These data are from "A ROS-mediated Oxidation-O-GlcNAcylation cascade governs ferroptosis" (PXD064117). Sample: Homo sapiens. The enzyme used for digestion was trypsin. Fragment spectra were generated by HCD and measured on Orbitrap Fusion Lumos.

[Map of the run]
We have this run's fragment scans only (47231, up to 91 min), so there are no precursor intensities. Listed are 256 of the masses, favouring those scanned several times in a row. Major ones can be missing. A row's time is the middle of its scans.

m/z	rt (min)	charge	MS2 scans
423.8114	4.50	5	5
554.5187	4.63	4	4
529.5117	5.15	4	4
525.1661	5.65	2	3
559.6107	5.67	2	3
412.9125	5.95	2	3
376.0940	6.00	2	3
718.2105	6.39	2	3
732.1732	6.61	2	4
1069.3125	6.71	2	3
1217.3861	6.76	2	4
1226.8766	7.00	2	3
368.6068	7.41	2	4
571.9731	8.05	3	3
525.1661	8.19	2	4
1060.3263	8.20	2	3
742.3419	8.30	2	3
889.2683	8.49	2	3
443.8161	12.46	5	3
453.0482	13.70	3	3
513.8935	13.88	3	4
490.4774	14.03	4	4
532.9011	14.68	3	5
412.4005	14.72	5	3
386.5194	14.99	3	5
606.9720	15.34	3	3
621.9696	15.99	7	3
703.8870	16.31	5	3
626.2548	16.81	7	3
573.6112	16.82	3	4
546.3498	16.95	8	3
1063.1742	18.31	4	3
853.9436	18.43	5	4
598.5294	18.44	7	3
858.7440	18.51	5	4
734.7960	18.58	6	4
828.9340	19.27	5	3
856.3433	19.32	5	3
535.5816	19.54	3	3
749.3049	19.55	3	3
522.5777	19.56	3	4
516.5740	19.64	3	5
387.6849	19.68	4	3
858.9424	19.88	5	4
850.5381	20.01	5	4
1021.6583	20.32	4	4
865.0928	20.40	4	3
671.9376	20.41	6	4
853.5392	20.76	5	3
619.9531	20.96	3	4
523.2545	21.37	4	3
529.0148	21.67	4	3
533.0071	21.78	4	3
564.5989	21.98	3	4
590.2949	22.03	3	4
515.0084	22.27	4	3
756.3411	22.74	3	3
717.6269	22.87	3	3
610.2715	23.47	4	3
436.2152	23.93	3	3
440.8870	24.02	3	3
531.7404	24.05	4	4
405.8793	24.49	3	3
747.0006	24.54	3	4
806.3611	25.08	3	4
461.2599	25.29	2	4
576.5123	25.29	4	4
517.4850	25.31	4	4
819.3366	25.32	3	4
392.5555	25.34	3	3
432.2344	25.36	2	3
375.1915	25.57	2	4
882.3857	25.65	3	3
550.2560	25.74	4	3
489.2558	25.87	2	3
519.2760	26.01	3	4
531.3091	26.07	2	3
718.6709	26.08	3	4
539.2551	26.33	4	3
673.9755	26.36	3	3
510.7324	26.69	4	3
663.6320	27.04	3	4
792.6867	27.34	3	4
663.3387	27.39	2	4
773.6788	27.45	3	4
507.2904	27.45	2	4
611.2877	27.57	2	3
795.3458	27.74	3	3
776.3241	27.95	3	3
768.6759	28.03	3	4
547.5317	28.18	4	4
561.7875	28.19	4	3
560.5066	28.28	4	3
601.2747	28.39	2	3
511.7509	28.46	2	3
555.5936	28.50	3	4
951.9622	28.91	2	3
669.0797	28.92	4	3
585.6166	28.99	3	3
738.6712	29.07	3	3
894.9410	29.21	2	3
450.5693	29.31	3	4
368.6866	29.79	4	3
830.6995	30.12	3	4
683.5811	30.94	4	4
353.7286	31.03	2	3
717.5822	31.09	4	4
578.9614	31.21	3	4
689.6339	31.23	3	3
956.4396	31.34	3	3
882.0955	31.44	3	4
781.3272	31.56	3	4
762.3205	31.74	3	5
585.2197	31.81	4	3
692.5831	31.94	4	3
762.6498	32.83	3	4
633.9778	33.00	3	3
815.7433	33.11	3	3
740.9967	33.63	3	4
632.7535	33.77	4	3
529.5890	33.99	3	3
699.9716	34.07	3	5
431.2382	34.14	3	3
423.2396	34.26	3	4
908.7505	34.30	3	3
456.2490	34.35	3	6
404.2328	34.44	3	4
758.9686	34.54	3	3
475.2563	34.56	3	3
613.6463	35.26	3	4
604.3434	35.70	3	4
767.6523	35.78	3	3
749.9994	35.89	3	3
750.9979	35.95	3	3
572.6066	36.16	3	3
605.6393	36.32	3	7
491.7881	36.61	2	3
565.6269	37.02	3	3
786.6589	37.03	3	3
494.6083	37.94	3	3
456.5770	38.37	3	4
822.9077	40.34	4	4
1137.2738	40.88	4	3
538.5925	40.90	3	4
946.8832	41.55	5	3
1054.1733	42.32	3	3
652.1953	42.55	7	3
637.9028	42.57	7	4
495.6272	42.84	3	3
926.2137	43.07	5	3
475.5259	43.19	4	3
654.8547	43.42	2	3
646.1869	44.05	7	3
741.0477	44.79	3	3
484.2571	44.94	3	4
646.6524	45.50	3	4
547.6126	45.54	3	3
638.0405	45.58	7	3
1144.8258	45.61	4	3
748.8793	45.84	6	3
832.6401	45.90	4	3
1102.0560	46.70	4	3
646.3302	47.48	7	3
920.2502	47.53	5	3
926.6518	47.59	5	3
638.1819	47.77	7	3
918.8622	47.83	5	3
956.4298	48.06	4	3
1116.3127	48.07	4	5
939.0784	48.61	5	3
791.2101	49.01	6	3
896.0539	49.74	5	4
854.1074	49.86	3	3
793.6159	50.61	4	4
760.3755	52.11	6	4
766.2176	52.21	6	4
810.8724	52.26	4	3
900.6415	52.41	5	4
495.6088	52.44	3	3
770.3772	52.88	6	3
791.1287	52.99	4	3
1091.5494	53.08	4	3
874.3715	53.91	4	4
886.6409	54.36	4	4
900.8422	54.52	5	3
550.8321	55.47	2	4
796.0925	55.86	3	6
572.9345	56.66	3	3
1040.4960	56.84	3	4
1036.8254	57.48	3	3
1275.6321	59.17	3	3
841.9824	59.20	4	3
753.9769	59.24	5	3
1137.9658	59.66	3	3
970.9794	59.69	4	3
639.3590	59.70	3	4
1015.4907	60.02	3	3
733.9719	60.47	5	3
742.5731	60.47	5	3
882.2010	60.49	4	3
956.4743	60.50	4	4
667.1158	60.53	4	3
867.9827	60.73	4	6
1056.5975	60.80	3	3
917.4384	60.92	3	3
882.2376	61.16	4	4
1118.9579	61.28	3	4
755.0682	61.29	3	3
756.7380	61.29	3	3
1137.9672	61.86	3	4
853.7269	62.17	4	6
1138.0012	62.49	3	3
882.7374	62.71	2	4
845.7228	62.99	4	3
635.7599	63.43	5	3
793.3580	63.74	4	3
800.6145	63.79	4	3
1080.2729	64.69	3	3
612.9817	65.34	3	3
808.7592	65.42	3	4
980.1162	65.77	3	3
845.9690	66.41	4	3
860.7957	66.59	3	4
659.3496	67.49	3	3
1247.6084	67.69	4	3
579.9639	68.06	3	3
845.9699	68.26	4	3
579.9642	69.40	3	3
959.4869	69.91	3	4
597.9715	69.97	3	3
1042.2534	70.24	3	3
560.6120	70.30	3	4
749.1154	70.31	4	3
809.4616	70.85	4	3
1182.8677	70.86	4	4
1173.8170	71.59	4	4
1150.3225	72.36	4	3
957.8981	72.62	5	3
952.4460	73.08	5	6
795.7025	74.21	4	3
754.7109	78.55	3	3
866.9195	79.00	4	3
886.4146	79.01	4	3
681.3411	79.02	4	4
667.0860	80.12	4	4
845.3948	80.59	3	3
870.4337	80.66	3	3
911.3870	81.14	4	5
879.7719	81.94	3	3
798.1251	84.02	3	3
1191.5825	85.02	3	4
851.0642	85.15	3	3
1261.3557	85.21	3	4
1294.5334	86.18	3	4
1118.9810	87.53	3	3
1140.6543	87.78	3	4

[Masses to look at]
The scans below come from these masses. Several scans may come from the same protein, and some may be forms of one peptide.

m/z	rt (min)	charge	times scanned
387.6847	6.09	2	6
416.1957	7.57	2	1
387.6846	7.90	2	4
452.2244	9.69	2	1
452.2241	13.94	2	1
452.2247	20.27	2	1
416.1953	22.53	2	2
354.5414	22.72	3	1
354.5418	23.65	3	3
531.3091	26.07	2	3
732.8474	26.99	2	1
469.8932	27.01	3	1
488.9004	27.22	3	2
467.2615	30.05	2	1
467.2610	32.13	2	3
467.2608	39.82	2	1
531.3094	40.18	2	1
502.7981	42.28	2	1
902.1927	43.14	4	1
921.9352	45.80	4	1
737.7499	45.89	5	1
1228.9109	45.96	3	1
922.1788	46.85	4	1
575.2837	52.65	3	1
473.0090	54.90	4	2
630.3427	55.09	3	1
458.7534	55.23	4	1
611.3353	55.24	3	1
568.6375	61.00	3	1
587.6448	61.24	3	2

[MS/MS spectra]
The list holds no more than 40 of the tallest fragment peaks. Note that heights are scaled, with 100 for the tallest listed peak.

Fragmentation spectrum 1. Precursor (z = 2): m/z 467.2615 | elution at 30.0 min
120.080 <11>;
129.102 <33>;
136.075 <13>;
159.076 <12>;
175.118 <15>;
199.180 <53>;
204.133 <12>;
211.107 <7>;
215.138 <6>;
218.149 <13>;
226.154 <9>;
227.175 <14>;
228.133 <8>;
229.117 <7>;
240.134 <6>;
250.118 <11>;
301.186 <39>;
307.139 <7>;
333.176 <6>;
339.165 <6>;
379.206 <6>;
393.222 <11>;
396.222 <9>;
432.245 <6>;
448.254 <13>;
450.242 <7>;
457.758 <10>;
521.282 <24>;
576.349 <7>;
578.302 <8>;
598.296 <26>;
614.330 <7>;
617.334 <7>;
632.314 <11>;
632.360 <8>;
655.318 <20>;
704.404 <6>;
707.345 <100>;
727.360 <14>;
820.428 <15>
Labelled peaks: y5 707.345; a2 199.180; y4 521.282; y6 820.428; y1 175.118; b2 227.175; y3 393.222; imm F 120.080
ID: LIE(+57.02)QAFR, probability 65%
From: Forkhead box protein K2 (FOXK2, Q01167) (or a close relative), if the peptide is right

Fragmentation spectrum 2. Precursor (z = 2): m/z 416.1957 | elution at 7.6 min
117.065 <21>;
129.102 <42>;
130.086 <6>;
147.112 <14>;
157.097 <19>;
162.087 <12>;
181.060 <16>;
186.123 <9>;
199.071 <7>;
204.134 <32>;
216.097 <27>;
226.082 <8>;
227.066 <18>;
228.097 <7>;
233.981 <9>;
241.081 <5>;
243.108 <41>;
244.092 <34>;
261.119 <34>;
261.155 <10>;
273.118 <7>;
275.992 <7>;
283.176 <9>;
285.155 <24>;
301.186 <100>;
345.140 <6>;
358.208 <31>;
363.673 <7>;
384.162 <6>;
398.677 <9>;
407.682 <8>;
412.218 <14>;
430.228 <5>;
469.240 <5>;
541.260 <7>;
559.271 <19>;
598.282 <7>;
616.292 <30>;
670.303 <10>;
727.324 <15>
Labelled peaks: y3 301.186; y1-H2O 129.102; y2 204.134; y5 616.292; b2 216.097; y6-NH3 727.324; y1 147.112; y4-H2O 412.218; y3-H2O 283.176; y2-H2O 186.123; precursor-NH3^2+ 407.682; y5-H2O 598.282; y6-H2O^2+ 363.673; b2-NH3 199.071; y1-NH3 130.086; y4 430.228
ID: SQE(+57.02)EPGK, probability 45%; (+57.02)-SQEEPGK, probability 15%; SQEE(+57.02)PGK, probability 10%
From: Forkhead box protein K2 (FOXK2, Q01167) (or a close relative), if the peptide is right

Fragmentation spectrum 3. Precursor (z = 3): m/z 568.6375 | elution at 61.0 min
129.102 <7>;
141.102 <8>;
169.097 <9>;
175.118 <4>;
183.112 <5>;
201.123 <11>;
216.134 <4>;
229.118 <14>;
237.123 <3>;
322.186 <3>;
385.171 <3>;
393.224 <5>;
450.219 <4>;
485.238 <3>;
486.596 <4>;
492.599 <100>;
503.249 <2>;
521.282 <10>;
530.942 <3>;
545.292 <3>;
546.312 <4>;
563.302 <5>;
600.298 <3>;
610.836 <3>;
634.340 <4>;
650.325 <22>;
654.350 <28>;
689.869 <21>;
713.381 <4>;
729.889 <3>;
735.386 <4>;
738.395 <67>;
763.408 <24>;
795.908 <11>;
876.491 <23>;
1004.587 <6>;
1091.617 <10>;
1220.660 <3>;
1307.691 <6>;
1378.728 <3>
Labelled peaks: y13^3+ 492.599; y13^2+ 738.395; y11^2+ 654.350; y6 763.408; y7 876.491; y5 650.325; y12^2+ 689.869; b2 229.118; a2 201.123; y14^2+ 795.908; y4 521.282; y9 1091.617; PA internal 169.097; PA-CO internal 141.102; y11 1307.691; y8 1004.587; y3 393.224; y1 175.118; SK internal 216.134; y9^2+ 546.312; y10 1220.660; PASESK internal 600.298; y14^3+ 530.942; PASE internal 385.171; y12 1378.728; y2 322.186; y10^2+ 610.836
ID: IDPASESKLIEQAFR, probability 99%
From: Forkhead box protein K2 (FOXK2, Q01167)

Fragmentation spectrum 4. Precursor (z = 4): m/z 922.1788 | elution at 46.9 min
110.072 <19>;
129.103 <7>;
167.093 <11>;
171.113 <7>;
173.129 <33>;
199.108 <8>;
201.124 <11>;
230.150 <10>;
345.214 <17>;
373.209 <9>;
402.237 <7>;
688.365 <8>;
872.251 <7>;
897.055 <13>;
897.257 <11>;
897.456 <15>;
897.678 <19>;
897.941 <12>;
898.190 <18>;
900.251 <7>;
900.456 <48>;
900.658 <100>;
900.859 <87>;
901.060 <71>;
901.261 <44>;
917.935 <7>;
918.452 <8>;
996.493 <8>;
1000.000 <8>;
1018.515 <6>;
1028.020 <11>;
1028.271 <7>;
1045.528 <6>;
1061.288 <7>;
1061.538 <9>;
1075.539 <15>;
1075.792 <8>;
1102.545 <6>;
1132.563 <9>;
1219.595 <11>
Labelled peaks: imm H 110.072; y12 1219.595; y11 1132.563; y6 688.365; y20^2+ 996.493; b2 199.108; a2 171.113; precursor-NH3^4+ 917.935; y22^2+ 1102.545; y10 1045.528
ID: TPLGPLS(+79.97)SRSAPAS(+79.97)PN(+0.98)HAGVLSAHSSGAQTPESLSR, probability 55%
From: Forkhead box protein K2 (FOXK2, Q01167), if the peptide is right

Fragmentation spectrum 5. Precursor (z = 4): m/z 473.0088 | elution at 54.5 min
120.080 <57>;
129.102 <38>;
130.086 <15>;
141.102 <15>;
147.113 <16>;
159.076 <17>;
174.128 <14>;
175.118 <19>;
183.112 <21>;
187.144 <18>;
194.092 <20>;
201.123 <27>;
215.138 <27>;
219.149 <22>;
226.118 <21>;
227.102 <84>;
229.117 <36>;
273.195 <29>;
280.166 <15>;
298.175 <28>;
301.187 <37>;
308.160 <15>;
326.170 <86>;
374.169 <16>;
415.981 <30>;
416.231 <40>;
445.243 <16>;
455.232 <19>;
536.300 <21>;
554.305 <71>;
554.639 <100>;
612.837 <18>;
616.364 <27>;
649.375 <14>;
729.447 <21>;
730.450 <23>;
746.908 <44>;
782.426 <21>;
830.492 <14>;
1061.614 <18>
Labelled peaks: y14^3+ isotope 554.639; b3 326.170; y14^3+ 554.305; imm F 120.080; y12^2+ 746.908; y14^4+ isotope 416.231; y1-H2O 129.102; b2 229.117; y14^4+ 415.981; a3 298.175; a2 201.123; y13^2+ 782.426; y8 1061.614; y1 147.113; b3-H2O 308.160; y1-NH3 130.086; y5 649.375
ID: IDPASESKLIE(+57.02)QAFRK, probability 35%
From: Forkhead box protein K2 (FOXK2, Q01167), if the peptide is right

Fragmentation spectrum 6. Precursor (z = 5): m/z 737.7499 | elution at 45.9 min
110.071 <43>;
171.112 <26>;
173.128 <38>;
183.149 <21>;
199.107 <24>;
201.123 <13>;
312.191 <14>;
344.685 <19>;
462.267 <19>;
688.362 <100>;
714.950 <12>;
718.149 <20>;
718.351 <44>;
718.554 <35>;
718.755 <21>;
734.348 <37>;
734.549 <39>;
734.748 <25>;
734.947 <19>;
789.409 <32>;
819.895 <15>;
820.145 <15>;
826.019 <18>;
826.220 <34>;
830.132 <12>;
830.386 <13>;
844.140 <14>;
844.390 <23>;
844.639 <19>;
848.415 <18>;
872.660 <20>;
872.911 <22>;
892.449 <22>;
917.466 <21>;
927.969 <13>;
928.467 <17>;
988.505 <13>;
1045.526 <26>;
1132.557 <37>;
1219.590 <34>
Labelled peaks: y6 688.362; precursor-H3PO4^5+ isotope 718.351; imm H 110.071; precursor-NH3^5+ isotope 734.549; LS-CO internal 173.128; y11 1132.557; precursor-NH3^5+ 734.348; precursor-H3PO4^5+ 2nd isotope 718.554; y12 1219.590; y7 789.409; y10 1045.526; a2 171.112; precursor-NH3^5+ 2nd isotope 734.748; b2 199.107; y18^2+ 892.449; y8 917.466; precursor-H3PO4^5+ 3rd isotope 718.755; precursor-H3PO4^5+ 718.149; y6^2+ 344.685; y4 462.267; precursor-NH3^5+ 3rd isotope 734.947; y19^2+ isotope 928.467; b3 312.191; y19^2+ 927.969; LS internal 201.123; y9 988.505
ID: TPLGPLSSRS(+79.97)APAS(+79.97)PNHAGVLSAHSSGAQTPESLSR, probability 25%; TPLGPLS(+79.97)SRSAPAS(+79.97)PNHAGVLSAHSSGAQTPESLSR, probability 20%; TPLGPLSS(+79.97)RSAPAS(+79.97)PNHAGVLSAHSSGAQTPESLSR, probability 20%; TPLGPLS(+79.97)SRS(+79.97)APASPNHAGVLSAHSSGAQTPESLSR, probability 5%
From: Forkhead box protein K2 (FOXK2, Q01167), if the peptide is right

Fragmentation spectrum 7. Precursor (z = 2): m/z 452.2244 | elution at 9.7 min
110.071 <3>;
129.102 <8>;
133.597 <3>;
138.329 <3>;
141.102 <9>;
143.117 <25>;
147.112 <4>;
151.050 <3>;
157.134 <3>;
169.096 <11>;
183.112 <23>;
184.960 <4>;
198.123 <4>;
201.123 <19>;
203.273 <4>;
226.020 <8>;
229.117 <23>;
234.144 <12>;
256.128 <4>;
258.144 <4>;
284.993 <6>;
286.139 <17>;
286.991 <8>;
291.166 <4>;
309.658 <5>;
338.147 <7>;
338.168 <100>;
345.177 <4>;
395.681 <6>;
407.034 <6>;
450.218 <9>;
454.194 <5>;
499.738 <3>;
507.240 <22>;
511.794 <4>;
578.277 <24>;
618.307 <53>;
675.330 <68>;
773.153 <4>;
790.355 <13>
Relative to scan 3, the neutral mass is about 800.46 Da lighter. Shared peaks include that scan's b2. Moved by the same mass, divided by the ion's charge: that scan's y11 to 507.240 (y4 here), y12 to 578.277 (y5 here), y13^2+ to 338.168 (y6^2+ here), y14^2+ to 395.681 (y7^2+ here).
Labelled peaks: y6^2+ 338.168; y6 675.330; y5 578.277; b2 229.117; y4 507.240; a2 201.123; y7 790.355; y2 234.144; PA internal 169.096; PA-CO internal 141.102; y1-H2O 129.102; y7^2+ 395.681; PAS internal 256.128; y1 147.112
ID: IDPASE(+57.02)SK, probability 60%
From: Forkhead box protein K2 (FOXK2, Q01167), if the peptide is right

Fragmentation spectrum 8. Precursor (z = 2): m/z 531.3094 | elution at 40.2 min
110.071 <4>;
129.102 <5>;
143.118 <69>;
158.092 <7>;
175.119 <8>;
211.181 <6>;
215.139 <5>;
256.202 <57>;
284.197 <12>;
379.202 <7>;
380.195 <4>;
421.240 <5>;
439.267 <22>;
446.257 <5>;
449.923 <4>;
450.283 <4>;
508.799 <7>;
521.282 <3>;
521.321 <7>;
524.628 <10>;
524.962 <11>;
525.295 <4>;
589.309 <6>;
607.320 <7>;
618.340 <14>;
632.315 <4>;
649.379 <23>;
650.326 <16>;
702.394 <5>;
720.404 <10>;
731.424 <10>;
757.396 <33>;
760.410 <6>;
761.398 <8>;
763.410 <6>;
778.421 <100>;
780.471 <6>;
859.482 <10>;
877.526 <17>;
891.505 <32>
Labelled peaks: y6 778.421; a1 143.118; a2 256.202; y7 891.505; y5 649.379; b2 284.197; y6-NH3 761.398; y4 521.321; y6-H2O 760.410; y1-H2O 129.102; y7^2+ 446.257; y3 450.283
ID: (+57.02)-LIEQAFRK, probability 75%
From: Forkhead box protein K2 (FOXK2, Q01167), if the peptide is right

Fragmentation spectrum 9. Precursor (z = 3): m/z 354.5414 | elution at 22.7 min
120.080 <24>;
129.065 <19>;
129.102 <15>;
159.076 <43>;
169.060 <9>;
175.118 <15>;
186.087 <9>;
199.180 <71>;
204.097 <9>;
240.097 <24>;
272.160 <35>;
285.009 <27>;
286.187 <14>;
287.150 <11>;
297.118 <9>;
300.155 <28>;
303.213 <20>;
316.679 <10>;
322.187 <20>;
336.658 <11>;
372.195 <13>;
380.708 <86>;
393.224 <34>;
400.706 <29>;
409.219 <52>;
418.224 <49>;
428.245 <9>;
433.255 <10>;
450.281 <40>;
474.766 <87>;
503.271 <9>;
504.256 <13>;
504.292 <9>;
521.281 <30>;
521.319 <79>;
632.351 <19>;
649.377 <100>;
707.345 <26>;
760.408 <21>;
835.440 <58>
Labelled peaks: y5 649.377; y7^2+ 474.766; y4 521.319; a2 199.180; y6 835.440; y6-H2O^2+ 409.219; y6^2+ 418.224; y3 450.281; IE(+57.02)-CO internal 272.160; IE(+57.02) internal 300.155; imm F 120.080; y2 303.213; y5-NH3 632.351; y1-H2O 129.102; y2-NH3 286.187; y5-NH3^2+ 316.679; y3-NH3 433.255; QAFR internal 503.271; y4-NH3 504.292
ID: LIE(+57.02)QAFRK, probability 90%
From: Forkhead box protein K2 (FOXK2, Q01167)

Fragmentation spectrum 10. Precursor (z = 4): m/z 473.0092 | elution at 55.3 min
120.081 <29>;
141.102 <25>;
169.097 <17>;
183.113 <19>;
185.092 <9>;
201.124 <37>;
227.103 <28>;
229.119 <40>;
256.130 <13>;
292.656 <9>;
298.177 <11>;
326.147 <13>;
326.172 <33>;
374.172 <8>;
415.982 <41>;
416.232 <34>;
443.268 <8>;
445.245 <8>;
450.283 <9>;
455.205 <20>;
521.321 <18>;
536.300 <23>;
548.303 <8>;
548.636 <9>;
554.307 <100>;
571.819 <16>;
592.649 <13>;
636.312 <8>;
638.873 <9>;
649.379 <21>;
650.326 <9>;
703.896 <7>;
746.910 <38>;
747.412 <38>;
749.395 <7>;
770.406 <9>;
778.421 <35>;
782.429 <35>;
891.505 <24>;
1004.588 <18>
Relative to scan 3, this peptide measures about 185.12 Da heavier. Shared peaks include that scan's b2. Shifted by that mass, divided by the ion's charge: that scan's y9^2+ to 638.873 (y10^2+ here), y11^2+ to 746.910 (y12^2+ here), y12^2+ to 782.429 (y13^2+ here), y13^3+ to 554.307 (y14^3+ here), y14^3+ to 592.649 (y15^3+ here).
Labelled peaks: y14^3+ 554.307; y14^4+ 415.982; b2 229.119; y12^2+ isotope 747.412; y12^2+ 746.910; a2 201.124; y6 778.421; y13^2+ 782.429; y14^4+ isotope 416.232; b3 326.172; imm F 120.081; PA-CO internal 141.102; y7 891.505; y5 649.379; y8 1004.588; y4 521.321; PA internal 169.097; PAS internal 256.130; y15^3+ 592.649; a3 298.177; y10^2+ 638.873; y3 450.283
ID: IDPASESK(+57.02)LIEQAFRK, probability 55%; IDPASE(+57.02)SKLIEQAFRK, probability 15%
From: Forkhead box protein K2 (FOXK2, Q01167), if the peptide is right

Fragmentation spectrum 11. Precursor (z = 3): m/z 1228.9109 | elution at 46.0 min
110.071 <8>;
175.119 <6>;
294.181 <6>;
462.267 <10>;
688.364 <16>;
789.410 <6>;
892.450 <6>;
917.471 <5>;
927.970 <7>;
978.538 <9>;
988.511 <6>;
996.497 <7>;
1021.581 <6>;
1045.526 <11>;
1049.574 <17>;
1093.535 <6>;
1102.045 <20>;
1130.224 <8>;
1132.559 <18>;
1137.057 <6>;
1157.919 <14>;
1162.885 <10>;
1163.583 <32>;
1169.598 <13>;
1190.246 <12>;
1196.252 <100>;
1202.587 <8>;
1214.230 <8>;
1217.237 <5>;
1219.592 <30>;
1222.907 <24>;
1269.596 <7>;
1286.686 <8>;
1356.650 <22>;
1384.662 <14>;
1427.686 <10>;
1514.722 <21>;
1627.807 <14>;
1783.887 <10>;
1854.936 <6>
Labelled peaks: precursor-H3PO4^3+ 1196.252; y12 1219.592; precursor-H2O^3+ 1222.907; y13 1356.650; y15 1514.722; y22^2+ 1102.045; y11 1132.559; b11-H3PO4 1049.574; y6 688.364; b14-H3PO4 1384.662; y16 1627.807; y10 1045.526; y18 1783.887; y4 462.267; y14 1427.686; b10-H3PO4 978.538; imm H 110.071; y20^2+ 996.497; y25^2+ 1269.596; y19^2+ 927.970; y7 789.410; y18^2+ 892.450; y22-NH3^2+ 1093.535; y9 988.511; y1 175.119; b3-H3PO4 294.181; y19 1854.936; y8 917.471
ID: T(+79.97)PLGPLSSRSAPAS(+79.97)PNHAGVLSAHSSGAQTPESLSR, probability 60%; TPLGPLSSRS(+79.97)APAS(+79.97)PNHAGVLSAHSSGAQTPESLSR, probability 10%; TPLGPLS(+79.97)SRSAPAS(+79.97)PNHAGVLSAHSSGAQTPESLSR, probability 5%; TPLGPLSS(+79.97)RSAPAS(+79.97)PNHAGVLSAHSSGAQTPESLSR, probability 5%
From: Forkhead box protein K2 (FOXK2, Q01167)

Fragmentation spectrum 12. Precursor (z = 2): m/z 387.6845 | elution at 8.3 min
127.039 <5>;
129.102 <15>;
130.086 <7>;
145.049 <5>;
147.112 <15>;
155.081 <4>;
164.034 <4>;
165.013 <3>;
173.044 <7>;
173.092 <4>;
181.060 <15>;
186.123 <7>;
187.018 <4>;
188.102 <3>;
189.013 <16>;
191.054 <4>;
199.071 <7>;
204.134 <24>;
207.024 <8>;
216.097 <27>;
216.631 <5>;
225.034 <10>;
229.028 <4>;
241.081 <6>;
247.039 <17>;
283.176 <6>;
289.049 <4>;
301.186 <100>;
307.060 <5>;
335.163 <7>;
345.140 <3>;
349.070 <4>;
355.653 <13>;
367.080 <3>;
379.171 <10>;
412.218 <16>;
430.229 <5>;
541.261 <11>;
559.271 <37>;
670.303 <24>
Labelled peaks: y3 301.186; y5 559.271; b2 216.097; y6-NH3 670.303; y2 204.134; y4-H2O 412.218; y1-H2O 129.102; y1 147.112; y5-H2O 541.261; precursor-NH3^2+ 379.171; y1-NH3 130.086; b2-NH3 199.071; y6-H2O^2+ 335.163; y2-H2O 186.123; y3-H2O 283.176; y4 430.229; PG internal 155.081; b3 345.140; a2 188.102
ID: SQEEPGK, probability 99%
From: Forkhead box protein K2 (FOXK2, Q01167) (or a close relative)

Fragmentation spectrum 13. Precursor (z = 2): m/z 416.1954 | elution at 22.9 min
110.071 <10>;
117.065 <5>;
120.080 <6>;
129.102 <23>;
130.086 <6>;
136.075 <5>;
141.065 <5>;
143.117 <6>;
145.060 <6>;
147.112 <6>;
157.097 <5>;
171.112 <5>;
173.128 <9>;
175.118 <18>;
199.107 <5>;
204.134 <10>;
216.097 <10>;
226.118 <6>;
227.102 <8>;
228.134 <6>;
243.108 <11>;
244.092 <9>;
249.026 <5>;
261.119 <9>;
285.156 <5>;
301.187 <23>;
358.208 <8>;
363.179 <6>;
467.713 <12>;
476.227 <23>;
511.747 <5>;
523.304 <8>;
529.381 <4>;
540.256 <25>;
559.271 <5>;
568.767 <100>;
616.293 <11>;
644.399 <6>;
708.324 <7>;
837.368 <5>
Labelled peaks: y1-H2O 129.102; y3 301.187; y5 616.293; y2 204.134; b2 216.097; y1 147.112; y1-NH3 130.086
ID: SQE(+57.02)EPGK, probability 15%; SQEE(+57.02)PGK, probability 15%; (+57.02)-SQEEPGK, probability 10%
From: Forkhead box protein K2 (FOXK2, Q01167) (or a close relative), if the peptide is right

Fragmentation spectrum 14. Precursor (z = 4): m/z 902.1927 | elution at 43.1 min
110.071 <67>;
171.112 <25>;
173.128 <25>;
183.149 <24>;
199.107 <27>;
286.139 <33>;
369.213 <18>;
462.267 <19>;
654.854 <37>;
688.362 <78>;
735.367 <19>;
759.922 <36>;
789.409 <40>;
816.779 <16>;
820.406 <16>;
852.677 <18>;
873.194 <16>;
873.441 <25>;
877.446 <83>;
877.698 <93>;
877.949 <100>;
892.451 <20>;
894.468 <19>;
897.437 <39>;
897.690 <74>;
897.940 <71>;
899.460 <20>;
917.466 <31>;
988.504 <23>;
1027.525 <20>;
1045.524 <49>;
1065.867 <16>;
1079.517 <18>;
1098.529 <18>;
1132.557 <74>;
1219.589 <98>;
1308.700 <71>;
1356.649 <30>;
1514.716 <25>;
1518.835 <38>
Labelled peaks: precursor-H3PO4^4+ 2nd isotope 877.949; y12 1219.589; precursor-H3PO4^4+ isotope 877.698; precursor-H3PO4^4+ 877.446; y6 688.362; y11 1132.557; precursor-NH3^4+ 897.690; precursor-NH3^4+ isotope 897.940; imm H 110.071; y10 1045.524; y7 789.409; precursor-H2O^4+ 897.437; y8 917.466; y13 1356.649; b2 199.107; y15 1514.716; a2 171.112; y9 988.504; y18^2+ 892.451; y10-H2O 1027.525; y8-H2O 899.460; y4 462.267; y32^3+ 1079.517; y33^3+ 1098.529; b4 369.213
ID: TPLGPLSSRSAPAS(+79.97)PNHAGVLSAHSSGAQTPESLSR picked at isotope +1, probability 30%; TPLGPLSSRS(+79.97)APASPNHAGVLSAHSSGAQTPESLSR picked at isotope +1, probability 25%; TPLGPLS(+79.97)SRSAPASPNHAGVLSAHSSGAQTPESLSR picked at isotope +1, probability 15%; TPLGPLSS(+79.97)RSAPASPNHAGVLSAHSSGAQTPESLSR picked at isotope +1, probability 15%
From: Forkhead box protein K2 (FOXK2, Q01167)

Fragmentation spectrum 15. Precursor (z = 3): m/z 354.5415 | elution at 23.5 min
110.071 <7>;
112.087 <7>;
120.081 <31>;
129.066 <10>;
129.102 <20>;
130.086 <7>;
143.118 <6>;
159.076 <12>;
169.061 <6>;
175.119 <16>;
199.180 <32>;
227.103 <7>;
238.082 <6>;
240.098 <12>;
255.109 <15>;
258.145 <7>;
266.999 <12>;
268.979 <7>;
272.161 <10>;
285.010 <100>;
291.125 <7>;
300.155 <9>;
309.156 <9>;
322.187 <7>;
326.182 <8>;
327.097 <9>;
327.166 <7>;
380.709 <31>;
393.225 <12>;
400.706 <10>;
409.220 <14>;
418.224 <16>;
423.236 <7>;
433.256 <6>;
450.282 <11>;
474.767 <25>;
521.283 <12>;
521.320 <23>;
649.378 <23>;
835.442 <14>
The same precursor as scan 9. Shared peaks include scan 9's y3, y4, y5, y6, y6^2+ and y7^2+.
Labelled peaks: a2 199.180; imm F 120.081; y7^2+ 474.767; y5 649.378; y4 521.320; y1-H2O 129.102; y6^2+ 418.224; y6 835.442; y6-H2O^2+ 409.220; y3 450.282; imm R-NH3 112.087; y1-NH3 130.086; y3-NH3 433.256
ID: LIE(+57.02)QAFRK, probability 90%
From: Forkhead box protein K2 (FOXK2, Q01167)

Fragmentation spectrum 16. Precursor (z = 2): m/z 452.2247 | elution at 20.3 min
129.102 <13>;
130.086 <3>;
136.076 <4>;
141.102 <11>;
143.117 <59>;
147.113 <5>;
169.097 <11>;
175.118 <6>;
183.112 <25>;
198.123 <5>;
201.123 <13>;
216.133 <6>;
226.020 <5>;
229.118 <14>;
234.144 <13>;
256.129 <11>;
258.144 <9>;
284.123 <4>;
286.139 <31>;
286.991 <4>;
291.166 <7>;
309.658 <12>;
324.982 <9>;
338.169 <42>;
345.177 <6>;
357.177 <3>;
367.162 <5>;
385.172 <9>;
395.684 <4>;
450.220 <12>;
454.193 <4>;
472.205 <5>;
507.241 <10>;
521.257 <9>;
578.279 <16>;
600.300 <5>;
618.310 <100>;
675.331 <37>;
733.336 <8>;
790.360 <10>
Labelled peaks: y6 618.310; b2 286.139; y2 234.144; y1-H2O 129.102; y4 450.220; y6^2+ 309.658; PAS internal 256.129; y7 790.360; y5 521.257; PASE internal 385.172; a2 258.144; y2-H2O 216.133; y3-H2O 345.177; y6-H2O 600.300; PASES internal 472.205; y1 147.113; y7^2+ 395.684; y1-NH3 130.086
ID: ID(+57.02)PASESK, probability 55%; (+57.02)-IDPASESK, probability 15%
From: Forkhead box protein K2 (FOXK2, Q01167), if the peptide is right

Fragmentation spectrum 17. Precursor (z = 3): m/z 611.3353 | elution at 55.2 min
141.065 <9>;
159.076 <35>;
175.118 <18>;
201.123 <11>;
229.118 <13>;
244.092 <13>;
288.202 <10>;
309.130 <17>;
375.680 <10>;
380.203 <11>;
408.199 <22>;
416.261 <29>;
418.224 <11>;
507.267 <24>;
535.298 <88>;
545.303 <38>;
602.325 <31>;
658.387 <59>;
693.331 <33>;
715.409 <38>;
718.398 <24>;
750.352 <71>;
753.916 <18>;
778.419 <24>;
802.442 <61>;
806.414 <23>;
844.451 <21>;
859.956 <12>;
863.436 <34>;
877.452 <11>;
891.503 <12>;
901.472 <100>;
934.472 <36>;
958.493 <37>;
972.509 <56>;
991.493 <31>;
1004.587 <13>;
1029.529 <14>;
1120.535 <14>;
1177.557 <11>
Against scan 3, the neutral mass is about 128.09 Da heavier. Shared peaks include that scan's b2. Moved by the same mass, divided by the ion's charge: scan 3's y5 to 778.419 (y6 here), y6 to 891.503 (y7 here), y7 to 1004.587 (y8 here), y11^2+ to 718.398 (y12^2+ here), y12^2+ to 753.916 (y13^2+ here).
Labelled peaks: y14^3+ 535.298; y14^2+ 802.442; y12^2+ 718.398; y6 778.419; y13^2+ 753.916; y8 1004.587; b2 229.118; y7 891.503; y15^2+ 859.956; a2 201.123
ID: IDPASESKLIEQAFRK, probability 90%
From: Forkhead box protein K2 (FOXK2, Q01167)

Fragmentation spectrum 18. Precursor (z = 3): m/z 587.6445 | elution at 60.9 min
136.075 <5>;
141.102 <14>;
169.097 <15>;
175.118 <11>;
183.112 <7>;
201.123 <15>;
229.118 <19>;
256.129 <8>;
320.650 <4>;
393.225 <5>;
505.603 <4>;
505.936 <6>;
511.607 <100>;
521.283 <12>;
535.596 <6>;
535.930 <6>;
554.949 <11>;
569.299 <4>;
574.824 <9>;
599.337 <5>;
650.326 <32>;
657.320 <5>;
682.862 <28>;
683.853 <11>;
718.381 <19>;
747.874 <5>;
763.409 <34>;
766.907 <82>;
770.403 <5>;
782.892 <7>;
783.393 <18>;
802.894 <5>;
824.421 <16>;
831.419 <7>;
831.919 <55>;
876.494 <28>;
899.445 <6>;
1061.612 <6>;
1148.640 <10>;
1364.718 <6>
Compared with scan 3, the neutral mass is about 57.02 Da heavier. The peaks in common include that scan's b2, y1, y3, y4, y5, y6 and y7. Moved by the same mass, divided by the ion's charge: that scan's y8 to 1061.612, y9 to 1148.640, y9^2+ to 574.824, y11 to 1364.718, y11^2+ to 682.862.
Labelled peaks: y13^3+ 511.607; y13^2+ 766.907; y6 763.409; y5 650.326; y7 876.494; y11^2+ 682.862; b2 229.118; y12^2+ 718.381; y14^2+ 824.421; a2 201.123; PA internal 169.097; PA-CO internal 141.102; y4 521.283; y1 175.118; y9 1148.640; y9^2+ 574.824; PAS internal 256.129; y8 1061.612; y11 1364.718; y3 393.225; PASESK(+57.02) internal 657.320
ID: IDPASESK(+57.02)LIEQAFR, probability 90%
From: Forkhead box protein K2 (FOXK2, Q01167)

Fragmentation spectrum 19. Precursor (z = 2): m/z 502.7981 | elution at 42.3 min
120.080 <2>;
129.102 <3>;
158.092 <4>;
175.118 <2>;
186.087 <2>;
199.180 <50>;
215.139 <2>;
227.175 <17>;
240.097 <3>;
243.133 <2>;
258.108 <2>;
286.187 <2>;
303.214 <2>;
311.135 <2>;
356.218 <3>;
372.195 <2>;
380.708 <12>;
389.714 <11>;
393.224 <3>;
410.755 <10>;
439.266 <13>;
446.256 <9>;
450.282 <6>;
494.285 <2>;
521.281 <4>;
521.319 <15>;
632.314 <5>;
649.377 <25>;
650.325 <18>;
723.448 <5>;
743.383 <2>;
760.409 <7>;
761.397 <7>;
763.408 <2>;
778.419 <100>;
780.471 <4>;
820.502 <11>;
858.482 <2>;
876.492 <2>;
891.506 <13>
Relative to scan 9, this peptide measures about 57.02 Da lighter. Recurring here: that scan's y2, y3, y4 and y5. Moved by the same mass, divided by the ion's charge: scan 9's y6 to 778.419, y6^2+ to 389.714, y7^2+ to 446.256.
Labelled peaks: y6 778.419; a2 199.180; y5 649.377; b2 227.175; y4 521.319; y7 891.506; y6-H2O^2+ 380.708; y6^2+ 389.714; y7^2+ 446.256; y6-NH3 761.397; y6-H2O 760.409; y3 450.282; y1-H2O 129.102; EQ-H2O internal 240.097; b3 356.218; b7 858.482; IE-CO internal 215.139; precursor-NH3^2+ 494.285; y2 303.214; imm F 120.080; IE internal 243.133; EQ internal 258.108; y2-NH3 286.187
ID: LIEQAFRK, probability 99%
From: Forkhead box protein K2 (FOXK2, Q01167)

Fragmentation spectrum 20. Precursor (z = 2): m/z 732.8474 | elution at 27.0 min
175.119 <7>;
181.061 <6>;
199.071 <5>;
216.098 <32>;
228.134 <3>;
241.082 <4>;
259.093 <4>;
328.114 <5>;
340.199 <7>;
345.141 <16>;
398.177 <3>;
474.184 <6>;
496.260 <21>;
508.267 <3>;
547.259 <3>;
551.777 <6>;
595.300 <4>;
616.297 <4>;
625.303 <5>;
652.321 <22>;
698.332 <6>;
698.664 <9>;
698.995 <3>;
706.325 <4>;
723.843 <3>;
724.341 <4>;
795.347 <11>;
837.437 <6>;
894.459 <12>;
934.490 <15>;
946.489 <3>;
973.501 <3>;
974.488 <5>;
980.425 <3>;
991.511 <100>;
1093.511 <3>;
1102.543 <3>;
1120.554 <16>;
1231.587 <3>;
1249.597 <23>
Against scan 12, the neutral mass is about 690.33 Da heavier. Recurring here: scan 12's b2 and b3. Moved by the same mass: that scan's y1 to 837.437 (y6 here), y2 to 894.459 (y7 here), y3 to 991.511 (y8 here), y4 to 1120.554 (y9 here), y5 to 1249.597 (y10 here).
Labelled peaks: y8 991.511; b2 216.098; y10 1249.597; y5 652.321; y8^2+ 496.260; b3 345.141; y9 1120.554; y7 894.459; y1 175.119; PGK(+57.02) internal 340.199; y6 837.437; y9-H2O^2+ 551.777; b4 474.184; b3-NH3 328.114; b2-NH3 199.071; y10^2+ 625.303; y8-NH3 974.488; y10-H2O^2+ 616.297; precursor-NH3^2+ 724.341; EE-H2O internal 241.082; EE internal 259.093; y4 595.300; y10-H2O 1231.587; y9-H2O 1102.543; precursor-H2O^2+ 723.843; y3 508.267; y8-H2O 973.501
ID: SQEEPGK(+57.02)GSFWR, probability 90%
From: Forkhead box protein K2 (FOXK2, Q01167) (or a close relative)

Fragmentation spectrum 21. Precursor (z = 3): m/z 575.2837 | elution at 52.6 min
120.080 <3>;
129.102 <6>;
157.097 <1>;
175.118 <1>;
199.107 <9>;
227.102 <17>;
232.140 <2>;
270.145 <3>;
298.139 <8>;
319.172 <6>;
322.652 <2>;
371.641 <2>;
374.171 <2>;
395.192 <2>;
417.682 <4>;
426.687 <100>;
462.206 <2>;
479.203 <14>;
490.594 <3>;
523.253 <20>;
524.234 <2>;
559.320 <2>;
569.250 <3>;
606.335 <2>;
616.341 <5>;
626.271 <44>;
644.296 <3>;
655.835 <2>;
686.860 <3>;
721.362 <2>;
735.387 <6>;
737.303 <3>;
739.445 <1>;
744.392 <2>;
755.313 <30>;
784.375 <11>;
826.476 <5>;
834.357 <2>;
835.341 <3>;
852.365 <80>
Labelled peaks: y13^3+ 523.253; y13^2+ 784.375; y13-H3PO4^2+ 735.387; a2 129.102; y8 826.476; y6 616.341; y12-H3PO4^2+ 686.860; imm F 120.080; y11^2+ 655.835; y5 559.320; y1 175.118; b2 157.097
ID: GVPC(+57.02)FRT(+79.97)PLGPLSSR, probability 85%
From: Forkhead box protein K2 (FOXK2, Q01167)

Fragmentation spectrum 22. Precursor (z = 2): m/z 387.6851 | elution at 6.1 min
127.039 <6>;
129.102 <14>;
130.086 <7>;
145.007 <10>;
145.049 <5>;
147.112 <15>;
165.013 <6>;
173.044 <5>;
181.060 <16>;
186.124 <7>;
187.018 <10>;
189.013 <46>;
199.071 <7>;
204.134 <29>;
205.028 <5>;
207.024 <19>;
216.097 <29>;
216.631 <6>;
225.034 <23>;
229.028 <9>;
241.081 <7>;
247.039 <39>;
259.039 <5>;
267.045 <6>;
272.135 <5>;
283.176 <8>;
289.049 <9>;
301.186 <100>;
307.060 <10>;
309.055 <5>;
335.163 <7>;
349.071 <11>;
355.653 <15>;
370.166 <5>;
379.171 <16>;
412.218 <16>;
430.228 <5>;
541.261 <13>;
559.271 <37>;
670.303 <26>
The same precursor as scan 12, but 2 min earlier. Recurring here: scan 12's b2, y1, y2, y3, y4 and y5.
Labelled peaks: y3 301.186; y5 559.271; b2 216.097; y2 204.134; y6-NH3 670.303; y4-H2O 412.218; precursor-NH3^2+ 379.171; y1 147.112; y1-H2O 129.102; y5-H2O 541.261; y3-H2O 283.176; y1-NH3 130.086; y2-H2O 186.124; y6-H2O^2+ 335.163; b2-NH3 199.071; y4 430.228
ID: SQEEPGK, probability 99%
From: Forkhead box protein K2 (FOXK2, Q01167) (or a close relative)

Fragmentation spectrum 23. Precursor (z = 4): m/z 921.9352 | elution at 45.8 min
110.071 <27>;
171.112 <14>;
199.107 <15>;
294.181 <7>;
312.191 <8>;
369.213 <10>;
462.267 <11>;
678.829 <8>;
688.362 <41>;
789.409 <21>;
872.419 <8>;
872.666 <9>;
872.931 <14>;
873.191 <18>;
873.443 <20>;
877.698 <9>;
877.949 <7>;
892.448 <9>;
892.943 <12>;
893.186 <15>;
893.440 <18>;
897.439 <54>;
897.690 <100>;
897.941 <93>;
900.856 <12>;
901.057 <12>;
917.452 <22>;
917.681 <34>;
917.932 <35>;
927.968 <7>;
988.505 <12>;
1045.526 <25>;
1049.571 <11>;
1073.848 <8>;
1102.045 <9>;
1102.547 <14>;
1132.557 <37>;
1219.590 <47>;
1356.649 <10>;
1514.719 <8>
Labelled peaks: precursor-H3PO4^4+ isotope 897.690; precursor-H3PO4^4+ 2nd isotope 897.941; precursor-H3PO4^4+ 897.439; y12 1219.590; y6 688.362; y11 1132.557; precursor-NH3^4+ isotope 917.932; precursor-NH3^4+ 917.681; imm H 110.071; y10 1045.526; y7 789.409; y18^2+ 2nd isotope 893.440; b2 199.107; a2 171.112; y22^2+ isotope 1102.547; y9 988.505; y18^2+ isotope 892.943; b11-H3PO4 1049.571; y4 462.267; y13 1356.649; b4 369.213; y22^2+ 1102.045; y18^2+ 892.448; y13^2+ 678.829; b3 312.191; y15 1514.719; b3-H2O 294.181; y19^2+ 927.968
ID: TPLGPLSSRS(+79.97)APAS(+79.97)PNHAGVLSAHSSGAQTPESLSR, probability 30%; TPLGPLS(+79.97)SRSAPAS(+79.97)PNHAGVLSAHSSGAQTPESLSR, probability 25%; TPLGPLSS(+79.97)RSAPAS(+79.97)PNHAGVLSAHSSGAQTPESLSR, probability 25%
From: Forkhead box protein K2 (FOXK2, Q01167)

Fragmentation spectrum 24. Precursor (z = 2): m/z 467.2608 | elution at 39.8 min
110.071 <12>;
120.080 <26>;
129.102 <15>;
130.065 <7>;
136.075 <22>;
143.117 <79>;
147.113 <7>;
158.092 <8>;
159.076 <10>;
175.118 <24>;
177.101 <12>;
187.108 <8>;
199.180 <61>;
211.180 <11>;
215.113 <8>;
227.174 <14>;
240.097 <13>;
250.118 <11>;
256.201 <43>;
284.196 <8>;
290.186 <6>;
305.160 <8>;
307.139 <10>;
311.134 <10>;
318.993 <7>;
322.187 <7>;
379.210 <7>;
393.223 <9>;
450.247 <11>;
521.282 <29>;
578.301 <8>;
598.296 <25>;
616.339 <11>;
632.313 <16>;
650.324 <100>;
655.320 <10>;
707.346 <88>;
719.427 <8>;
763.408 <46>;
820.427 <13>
Relative to scan 9, the neutral mass is about 128.10 Da lighter. Shifted by that mass: scan 9's y2 to 175.118 (y1 here), y3 to 322.187 (y2 here), y4 to 393.223 (y3 here), y5 to 521.282 (y4 here).
Labelled peaks: y5 650.324; a1 143.117; y6 763.408; a2 256.201; y4 521.282; imm F 120.080; y1 175.118; y5-H2O 632.313; y3 393.223; y1-NH3 158.092; b2 284.196; y2-NH3 305.160; y2 322.187
ID: (+57.02)-LIEQAFR, probability 65%; LIE(+57.02)QAFR, probability 5%
From: Forkhead box protein K2 (FOXK2, Q01167) (or a close relative), if the peptide is right

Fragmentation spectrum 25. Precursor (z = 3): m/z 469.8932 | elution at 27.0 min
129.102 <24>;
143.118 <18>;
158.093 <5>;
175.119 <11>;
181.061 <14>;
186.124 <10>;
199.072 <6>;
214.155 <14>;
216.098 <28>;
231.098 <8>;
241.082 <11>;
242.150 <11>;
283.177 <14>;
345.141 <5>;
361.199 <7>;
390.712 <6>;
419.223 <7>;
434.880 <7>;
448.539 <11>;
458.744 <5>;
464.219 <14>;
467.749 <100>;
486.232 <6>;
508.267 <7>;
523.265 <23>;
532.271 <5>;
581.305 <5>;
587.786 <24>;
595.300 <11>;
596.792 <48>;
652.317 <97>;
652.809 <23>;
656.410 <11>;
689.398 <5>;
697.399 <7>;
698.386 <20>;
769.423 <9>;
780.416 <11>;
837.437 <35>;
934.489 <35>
Against scan 20, the neutral mass is about 57.02 Da lighter. Shared peaks include that scan's b2, b3, y1, y3, y4 and y5. Shifted by that mass, divided by the ion's charge: that scan's y6 to 780.416, y7 to 837.437, y8 to 934.489, y8^2+ to 467.749, y10^2+ to 596.792.
Labelled peaks: y8^2+ 467.749; y5 652.317; y10^2+ 596.792; y8 934.489; y7 837.437; b2 216.098; y10-H2O^2+ 587.786; y9-H2O^2+ 523.265; precursor-NH3^3+ 464.219; PGK internal 283.177; y1 175.119; y6 780.416; y4 595.300; GK internal 186.124; y2 361.199; y7^2+ 419.223; y3 508.267; b2-NH3 199.072; y6^2+ 390.712; y9^2+ 532.271; y1-NH3 158.093; b3 345.141; y8-H2O^2+ 458.744
ID: SQEEPGKGSFWR, probability 99%
From: Forkhead box protein K2 (FOXK2, Q01167) (or a close relative)

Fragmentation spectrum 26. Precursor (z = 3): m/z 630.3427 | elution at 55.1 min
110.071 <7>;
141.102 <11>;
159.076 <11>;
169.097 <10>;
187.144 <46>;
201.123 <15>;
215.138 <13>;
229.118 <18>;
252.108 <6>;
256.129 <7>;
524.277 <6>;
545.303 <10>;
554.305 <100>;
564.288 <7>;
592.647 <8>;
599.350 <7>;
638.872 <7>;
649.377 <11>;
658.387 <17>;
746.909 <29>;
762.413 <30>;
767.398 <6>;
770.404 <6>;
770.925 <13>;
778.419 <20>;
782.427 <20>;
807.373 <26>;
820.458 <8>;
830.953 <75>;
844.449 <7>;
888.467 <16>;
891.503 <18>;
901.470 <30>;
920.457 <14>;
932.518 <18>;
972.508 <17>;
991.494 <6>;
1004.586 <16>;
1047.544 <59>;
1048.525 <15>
Compared with scan 17, this peptide measures about 57.02 Da heavier. Recurring here: scan 17's b2, y6, y7 and y8. Shifted by that mass, divided by the ion's charge: scan 17's y12^2+ to 746.909, y13^2+ to 782.427, y14^2+ to 830.953, y14^3+ to 554.305, y15^2+ to 888.467.
Labelled peaks: y14^3+ 554.305; y14^2+ 830.953; y12^2+ 746.909; y6 778.419; y13^2+ 782.427; y7 891.503; b2 229.118; y8 1004.586; y15^2+ 888.467; a2 201.123; y5 649.377; y15^3+ 592.647; y10^2+ 638.872; PAS internal 256.129
ID: IDPASESK(+57.02)LIEQAFRK, probability 60%; IDPASE(+57.02)SKLIEQAFRK, probability 10%
From: Forkhead box protein K2 (FOXK2, Q01167), if the peptide is right

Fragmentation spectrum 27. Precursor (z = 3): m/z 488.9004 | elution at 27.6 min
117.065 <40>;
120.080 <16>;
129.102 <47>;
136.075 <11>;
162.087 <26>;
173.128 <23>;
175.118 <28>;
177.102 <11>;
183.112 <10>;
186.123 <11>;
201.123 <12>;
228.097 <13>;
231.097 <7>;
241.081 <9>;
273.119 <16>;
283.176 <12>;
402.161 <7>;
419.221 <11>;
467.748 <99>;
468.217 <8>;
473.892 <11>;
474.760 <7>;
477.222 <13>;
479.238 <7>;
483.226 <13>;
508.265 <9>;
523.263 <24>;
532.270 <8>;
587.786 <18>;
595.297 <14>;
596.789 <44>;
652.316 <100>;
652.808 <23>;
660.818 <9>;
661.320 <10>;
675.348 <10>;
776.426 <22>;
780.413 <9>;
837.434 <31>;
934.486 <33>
Same neutral mass as scan 20, at another charge. A modification may sit on another residue here, which would move the fragments between the two sites. Shared peaks include that scan's y1, y3, y4 and y5.
Labelled peaks: y5 652.316; y8^2+ 467.748; y10^2+ 596.789; a1 117.065; y8 934.486; y7 837.434; y1 175.118; y9-H2O^2+ 523.263; y10-H2O^2+ 587.786; imm F 120.080; b2 273.119; y4 595.297; precursor-NH3^3+ 483.226; PGK internal 283.176; GK internal 186.123; y7^2+ 419.221; y11^2+ isotope 661.320; y3 508.265; y11^2+ 660.818; y6 780.413; y9^2+ 532.270; b3 402.161
ID: (+57.02)-SQEEPGKGSFWR, probability 85%
From: Forkhead box protein K2 (FOXK2, Q01167) (or a close relative)

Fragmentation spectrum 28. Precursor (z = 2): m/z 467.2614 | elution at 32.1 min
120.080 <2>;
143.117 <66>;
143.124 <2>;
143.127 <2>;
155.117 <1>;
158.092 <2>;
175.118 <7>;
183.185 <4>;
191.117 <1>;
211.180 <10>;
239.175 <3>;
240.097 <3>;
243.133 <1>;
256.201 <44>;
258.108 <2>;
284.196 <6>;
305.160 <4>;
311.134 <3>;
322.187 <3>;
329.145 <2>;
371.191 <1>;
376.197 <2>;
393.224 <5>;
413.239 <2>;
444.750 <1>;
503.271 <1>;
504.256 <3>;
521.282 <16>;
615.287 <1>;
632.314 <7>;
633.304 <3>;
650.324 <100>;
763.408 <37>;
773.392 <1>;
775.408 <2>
Relative to scan 9, the neutral mass is about 128.09 Da lighter. Moved by the same mass: that scan's y2 to 175.118 (y1 here), y3 to 322.187 (y2 here), y4 to 393.224 (y3 here), y5 to 521.282 (y4 here).
Labelled peaks: y5 650.324; a1 143.117; a2 256.201; y6 763.408; y4 521.282; y5-H2O 632.314; y1 175.118; b2 284.196; y3 393.224; y2-NH3 305.160; EQA-H2O internal 311.134; y5-NH3 633.304; y2 322.187; EQ-H2O internal 240.097; y4-NH3 504.256; y3-NH3 376.197; EQ internal 258.108; imm F 120.080; b3 413.239; y1-NH3 158.092; EQA internal 329.145; y4-H2O 503.271; IEQ internal 371.191; IE internal 243.133
ID: (+57.02)-LIEQAFR, probability 90%
From: Forkhead box protein K2 (FOXK2, Q01167) (or a close relative)

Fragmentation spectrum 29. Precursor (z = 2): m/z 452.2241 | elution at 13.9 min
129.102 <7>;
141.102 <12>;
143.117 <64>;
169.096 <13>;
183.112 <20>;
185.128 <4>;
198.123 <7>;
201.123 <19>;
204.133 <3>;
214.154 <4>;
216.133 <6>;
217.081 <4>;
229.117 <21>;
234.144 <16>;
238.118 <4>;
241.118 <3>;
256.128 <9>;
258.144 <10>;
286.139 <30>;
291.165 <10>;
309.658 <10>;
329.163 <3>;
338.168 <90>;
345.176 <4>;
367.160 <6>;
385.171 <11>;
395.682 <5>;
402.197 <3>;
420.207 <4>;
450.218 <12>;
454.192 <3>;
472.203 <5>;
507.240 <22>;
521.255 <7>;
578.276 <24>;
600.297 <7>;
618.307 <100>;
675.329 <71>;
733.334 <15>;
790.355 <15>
Labelled peaks: no assignments
ID: unidentified

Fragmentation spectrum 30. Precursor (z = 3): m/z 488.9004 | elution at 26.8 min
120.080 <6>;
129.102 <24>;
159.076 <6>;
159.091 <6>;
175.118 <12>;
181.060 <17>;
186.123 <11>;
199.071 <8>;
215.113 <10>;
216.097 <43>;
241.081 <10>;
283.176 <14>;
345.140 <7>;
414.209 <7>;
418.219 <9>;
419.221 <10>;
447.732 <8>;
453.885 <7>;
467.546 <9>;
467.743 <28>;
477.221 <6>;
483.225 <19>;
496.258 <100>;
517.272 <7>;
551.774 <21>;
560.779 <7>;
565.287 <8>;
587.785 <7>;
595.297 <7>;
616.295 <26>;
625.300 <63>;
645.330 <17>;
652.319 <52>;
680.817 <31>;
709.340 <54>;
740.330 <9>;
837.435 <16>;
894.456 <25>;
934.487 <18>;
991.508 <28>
The same neutral mass and time as scan 20, whose b3, y4, y5, y6, y7, y8, y8^2+ and y10^2+ are here too. So this is probably the same peptide, though this scan can't settle it alone.
Labelled peaks: no assignments
ID: no peptide assigned

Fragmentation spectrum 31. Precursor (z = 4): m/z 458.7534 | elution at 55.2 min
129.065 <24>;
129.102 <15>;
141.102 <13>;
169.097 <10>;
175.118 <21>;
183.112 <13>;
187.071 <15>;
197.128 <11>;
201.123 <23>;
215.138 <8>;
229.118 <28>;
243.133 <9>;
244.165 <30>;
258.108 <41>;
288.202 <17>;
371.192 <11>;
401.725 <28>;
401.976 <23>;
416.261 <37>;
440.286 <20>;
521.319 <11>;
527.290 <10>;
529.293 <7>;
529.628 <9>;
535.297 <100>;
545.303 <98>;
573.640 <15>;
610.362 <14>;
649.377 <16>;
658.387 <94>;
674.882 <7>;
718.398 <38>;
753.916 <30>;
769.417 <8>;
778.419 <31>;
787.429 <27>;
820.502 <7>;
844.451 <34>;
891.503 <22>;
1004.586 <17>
Same neutral mass as scan 17, at another charge and at about the same time. Recurring here: scan 17's b2, y6, y7, y8, y12^2+, y13^2+ and y14^3+.
Labelled peaks: y14^3+ 535.297; y12^2+ 718.398; y6 778.419; y13^2+ 753.916; y14^4+ 401.725; b2 229.118; a2 201.123; y14^4+ isotope 401.976; y7 891.503; y8 1004.586; y5 649.377; y15^3+ 573.640; y1-H2O 129.102; y10^2+ 610.362; y4 521.319; IEQ internal 371.192; y11^2+ 674.882
ID: IDPASESKLIEQAFRK, probability 99%
From: Forkhead box protein K2 (FOXK2, Q01167)

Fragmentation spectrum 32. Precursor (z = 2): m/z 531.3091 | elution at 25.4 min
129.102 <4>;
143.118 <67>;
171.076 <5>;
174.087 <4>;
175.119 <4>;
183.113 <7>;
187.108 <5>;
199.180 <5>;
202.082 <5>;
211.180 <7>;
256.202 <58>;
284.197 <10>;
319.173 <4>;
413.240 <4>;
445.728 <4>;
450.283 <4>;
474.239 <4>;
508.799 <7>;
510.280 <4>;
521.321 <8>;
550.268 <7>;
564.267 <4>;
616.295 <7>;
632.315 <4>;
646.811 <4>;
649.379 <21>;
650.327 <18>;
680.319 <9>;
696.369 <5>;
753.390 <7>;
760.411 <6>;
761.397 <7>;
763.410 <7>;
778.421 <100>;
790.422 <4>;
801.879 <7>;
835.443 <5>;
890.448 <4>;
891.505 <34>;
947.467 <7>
The same neutral mass as scan 15, in a different charge state, but 2 min later. A modification may sit on another residue here, which would move the fragments between the two sites. Shared peaks include that scan's y3, y4 and y5.
Labelled peaks: y6 778.421; a1 143.118; a2 256.202; y7 891.505; y5 649.379; b2 284.197; y4 521.321; y6-NH3 761.397; y6-H2O 760.411; y1-H2O 129.102; b3 413.240; y3 450.283
ID: (+57.02)-LIEQAFRK, probability 80%
From: Forkhead box protein K2 (FOXK2, Q01167), if the peptide is right

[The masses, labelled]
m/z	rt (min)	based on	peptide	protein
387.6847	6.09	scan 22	SQEEPGK	FOXK2 (or a close relative)
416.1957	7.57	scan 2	SQE(+57.02)EPGK (only a guess)	FOXK2 (or a close relative), if the peptide is right
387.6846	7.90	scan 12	SQEEPGK	FOXK2 (or a close relative)
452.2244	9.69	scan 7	IDPASE(+57.02)SK (uncertain)	FOXK2, if the peptide is right
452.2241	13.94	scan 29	not assigned	-
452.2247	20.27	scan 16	ID(+57.02)PASESK (uncertain)	FOXK2, if the peptide is right
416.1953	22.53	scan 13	SQE(+57.02)EPGK (only a guess)	FOXK2 (or a close relative), if the peptide is right
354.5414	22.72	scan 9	LIE(+57.02)QAFRK	FOXK2
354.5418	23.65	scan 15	LIE(+57.02)QAFRK	FOXK2
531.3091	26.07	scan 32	(+57.02)-LIEQAFRK (uncertain)	FOXK2, if the peptide is right
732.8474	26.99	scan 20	SQEEPGK(+57.02)GSFWR	FOXK2 (or a close relative)
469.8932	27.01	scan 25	SQEEPGKGSFWR	FOXK2 (or a close relative)
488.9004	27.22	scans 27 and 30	(+57.02)-SQEEPGKGSFWR	FOXK2 (or a close relative)
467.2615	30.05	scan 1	LIE(+57.02)QAFR (uncertain)	FOXK2 (or a close relative), if the peptide is right
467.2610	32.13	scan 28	(+57.02)-LIEQAFR	FOXK2 (or a close relative)
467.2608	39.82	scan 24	(+57.02)-LIEQAFR (uncertain)	FOXK2 (or a close relative), if the peptide is right
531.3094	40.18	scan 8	(+57.02)-LIEQAFRK (uncertain)	FOXK2, if the peptide is right
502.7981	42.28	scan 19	LIEQAFRK	FOXK2
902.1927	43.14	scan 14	TPLGPLSSRSAPAS(+79.97)PNHAGVLSAHSSGAQTPESLSR picked at isotope +1 (site uncertain)	FOXK2
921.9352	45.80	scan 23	TPLGPLSSRS(+79.97)APAS(+79.97)PNHAGVLSAHSSGAQTPESLSR (site uncertain)	FOXK2
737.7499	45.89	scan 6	TPLGPLSSRS(+79.97)APAS(+79.97)PNHAGVLSAHSSGAQTPESLSR (only a guess)	FOXK2, if the peptide is right
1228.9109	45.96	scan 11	T(+79.97)PLGPLSSRSAPAS(+79.97)PNHAGVLSAHSSGAQTPESLSR (site uncertain)	FOXK2
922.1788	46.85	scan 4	TPLGPLS(+79.97)SRSAPAS(+79.97)PN(+0.98)HAGVLSAHSSGAQTPESLSR (uncertain)	FOXK2, if the peptide is right
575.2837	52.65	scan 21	GVPC(+57.02)FRT(+79.97)PLGPLSSR	FOXK2
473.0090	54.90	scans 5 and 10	IDPASESK(+57.02)LIEQAFRK (uncertain)	FOXK2, if the peptide is right
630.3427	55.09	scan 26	IDPASESK(+57.02)LIEQAFRK (uncertain)	FOXK2, if the peptide is right
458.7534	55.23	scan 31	IDPASESKLIEQAFRK	FOXK2
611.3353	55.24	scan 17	IDPASESKLIEQAFRK	FOXK2
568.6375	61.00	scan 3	IDPASESKLIEQAFR	FOXK2
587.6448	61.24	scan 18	IDPASESK(+57.02)LIEQAFR	FOXK2

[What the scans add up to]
- Scans 3, 9, 11, 12, 14, 15, 17, 18, 19, 20, 21, 22, 23, 25, 27, 28 and 31: 8 peptides of Forkhead box protein K2 (FOXK2, Q01167). These scans cover residues 322-349 and 354-395 of its 660 residues. 3 of the peptides could also come from a close relative. Scans 1, 2, 4, 5, 6, 7, 8, 10, 13, 16, 24, 26 and 32 may belong here too.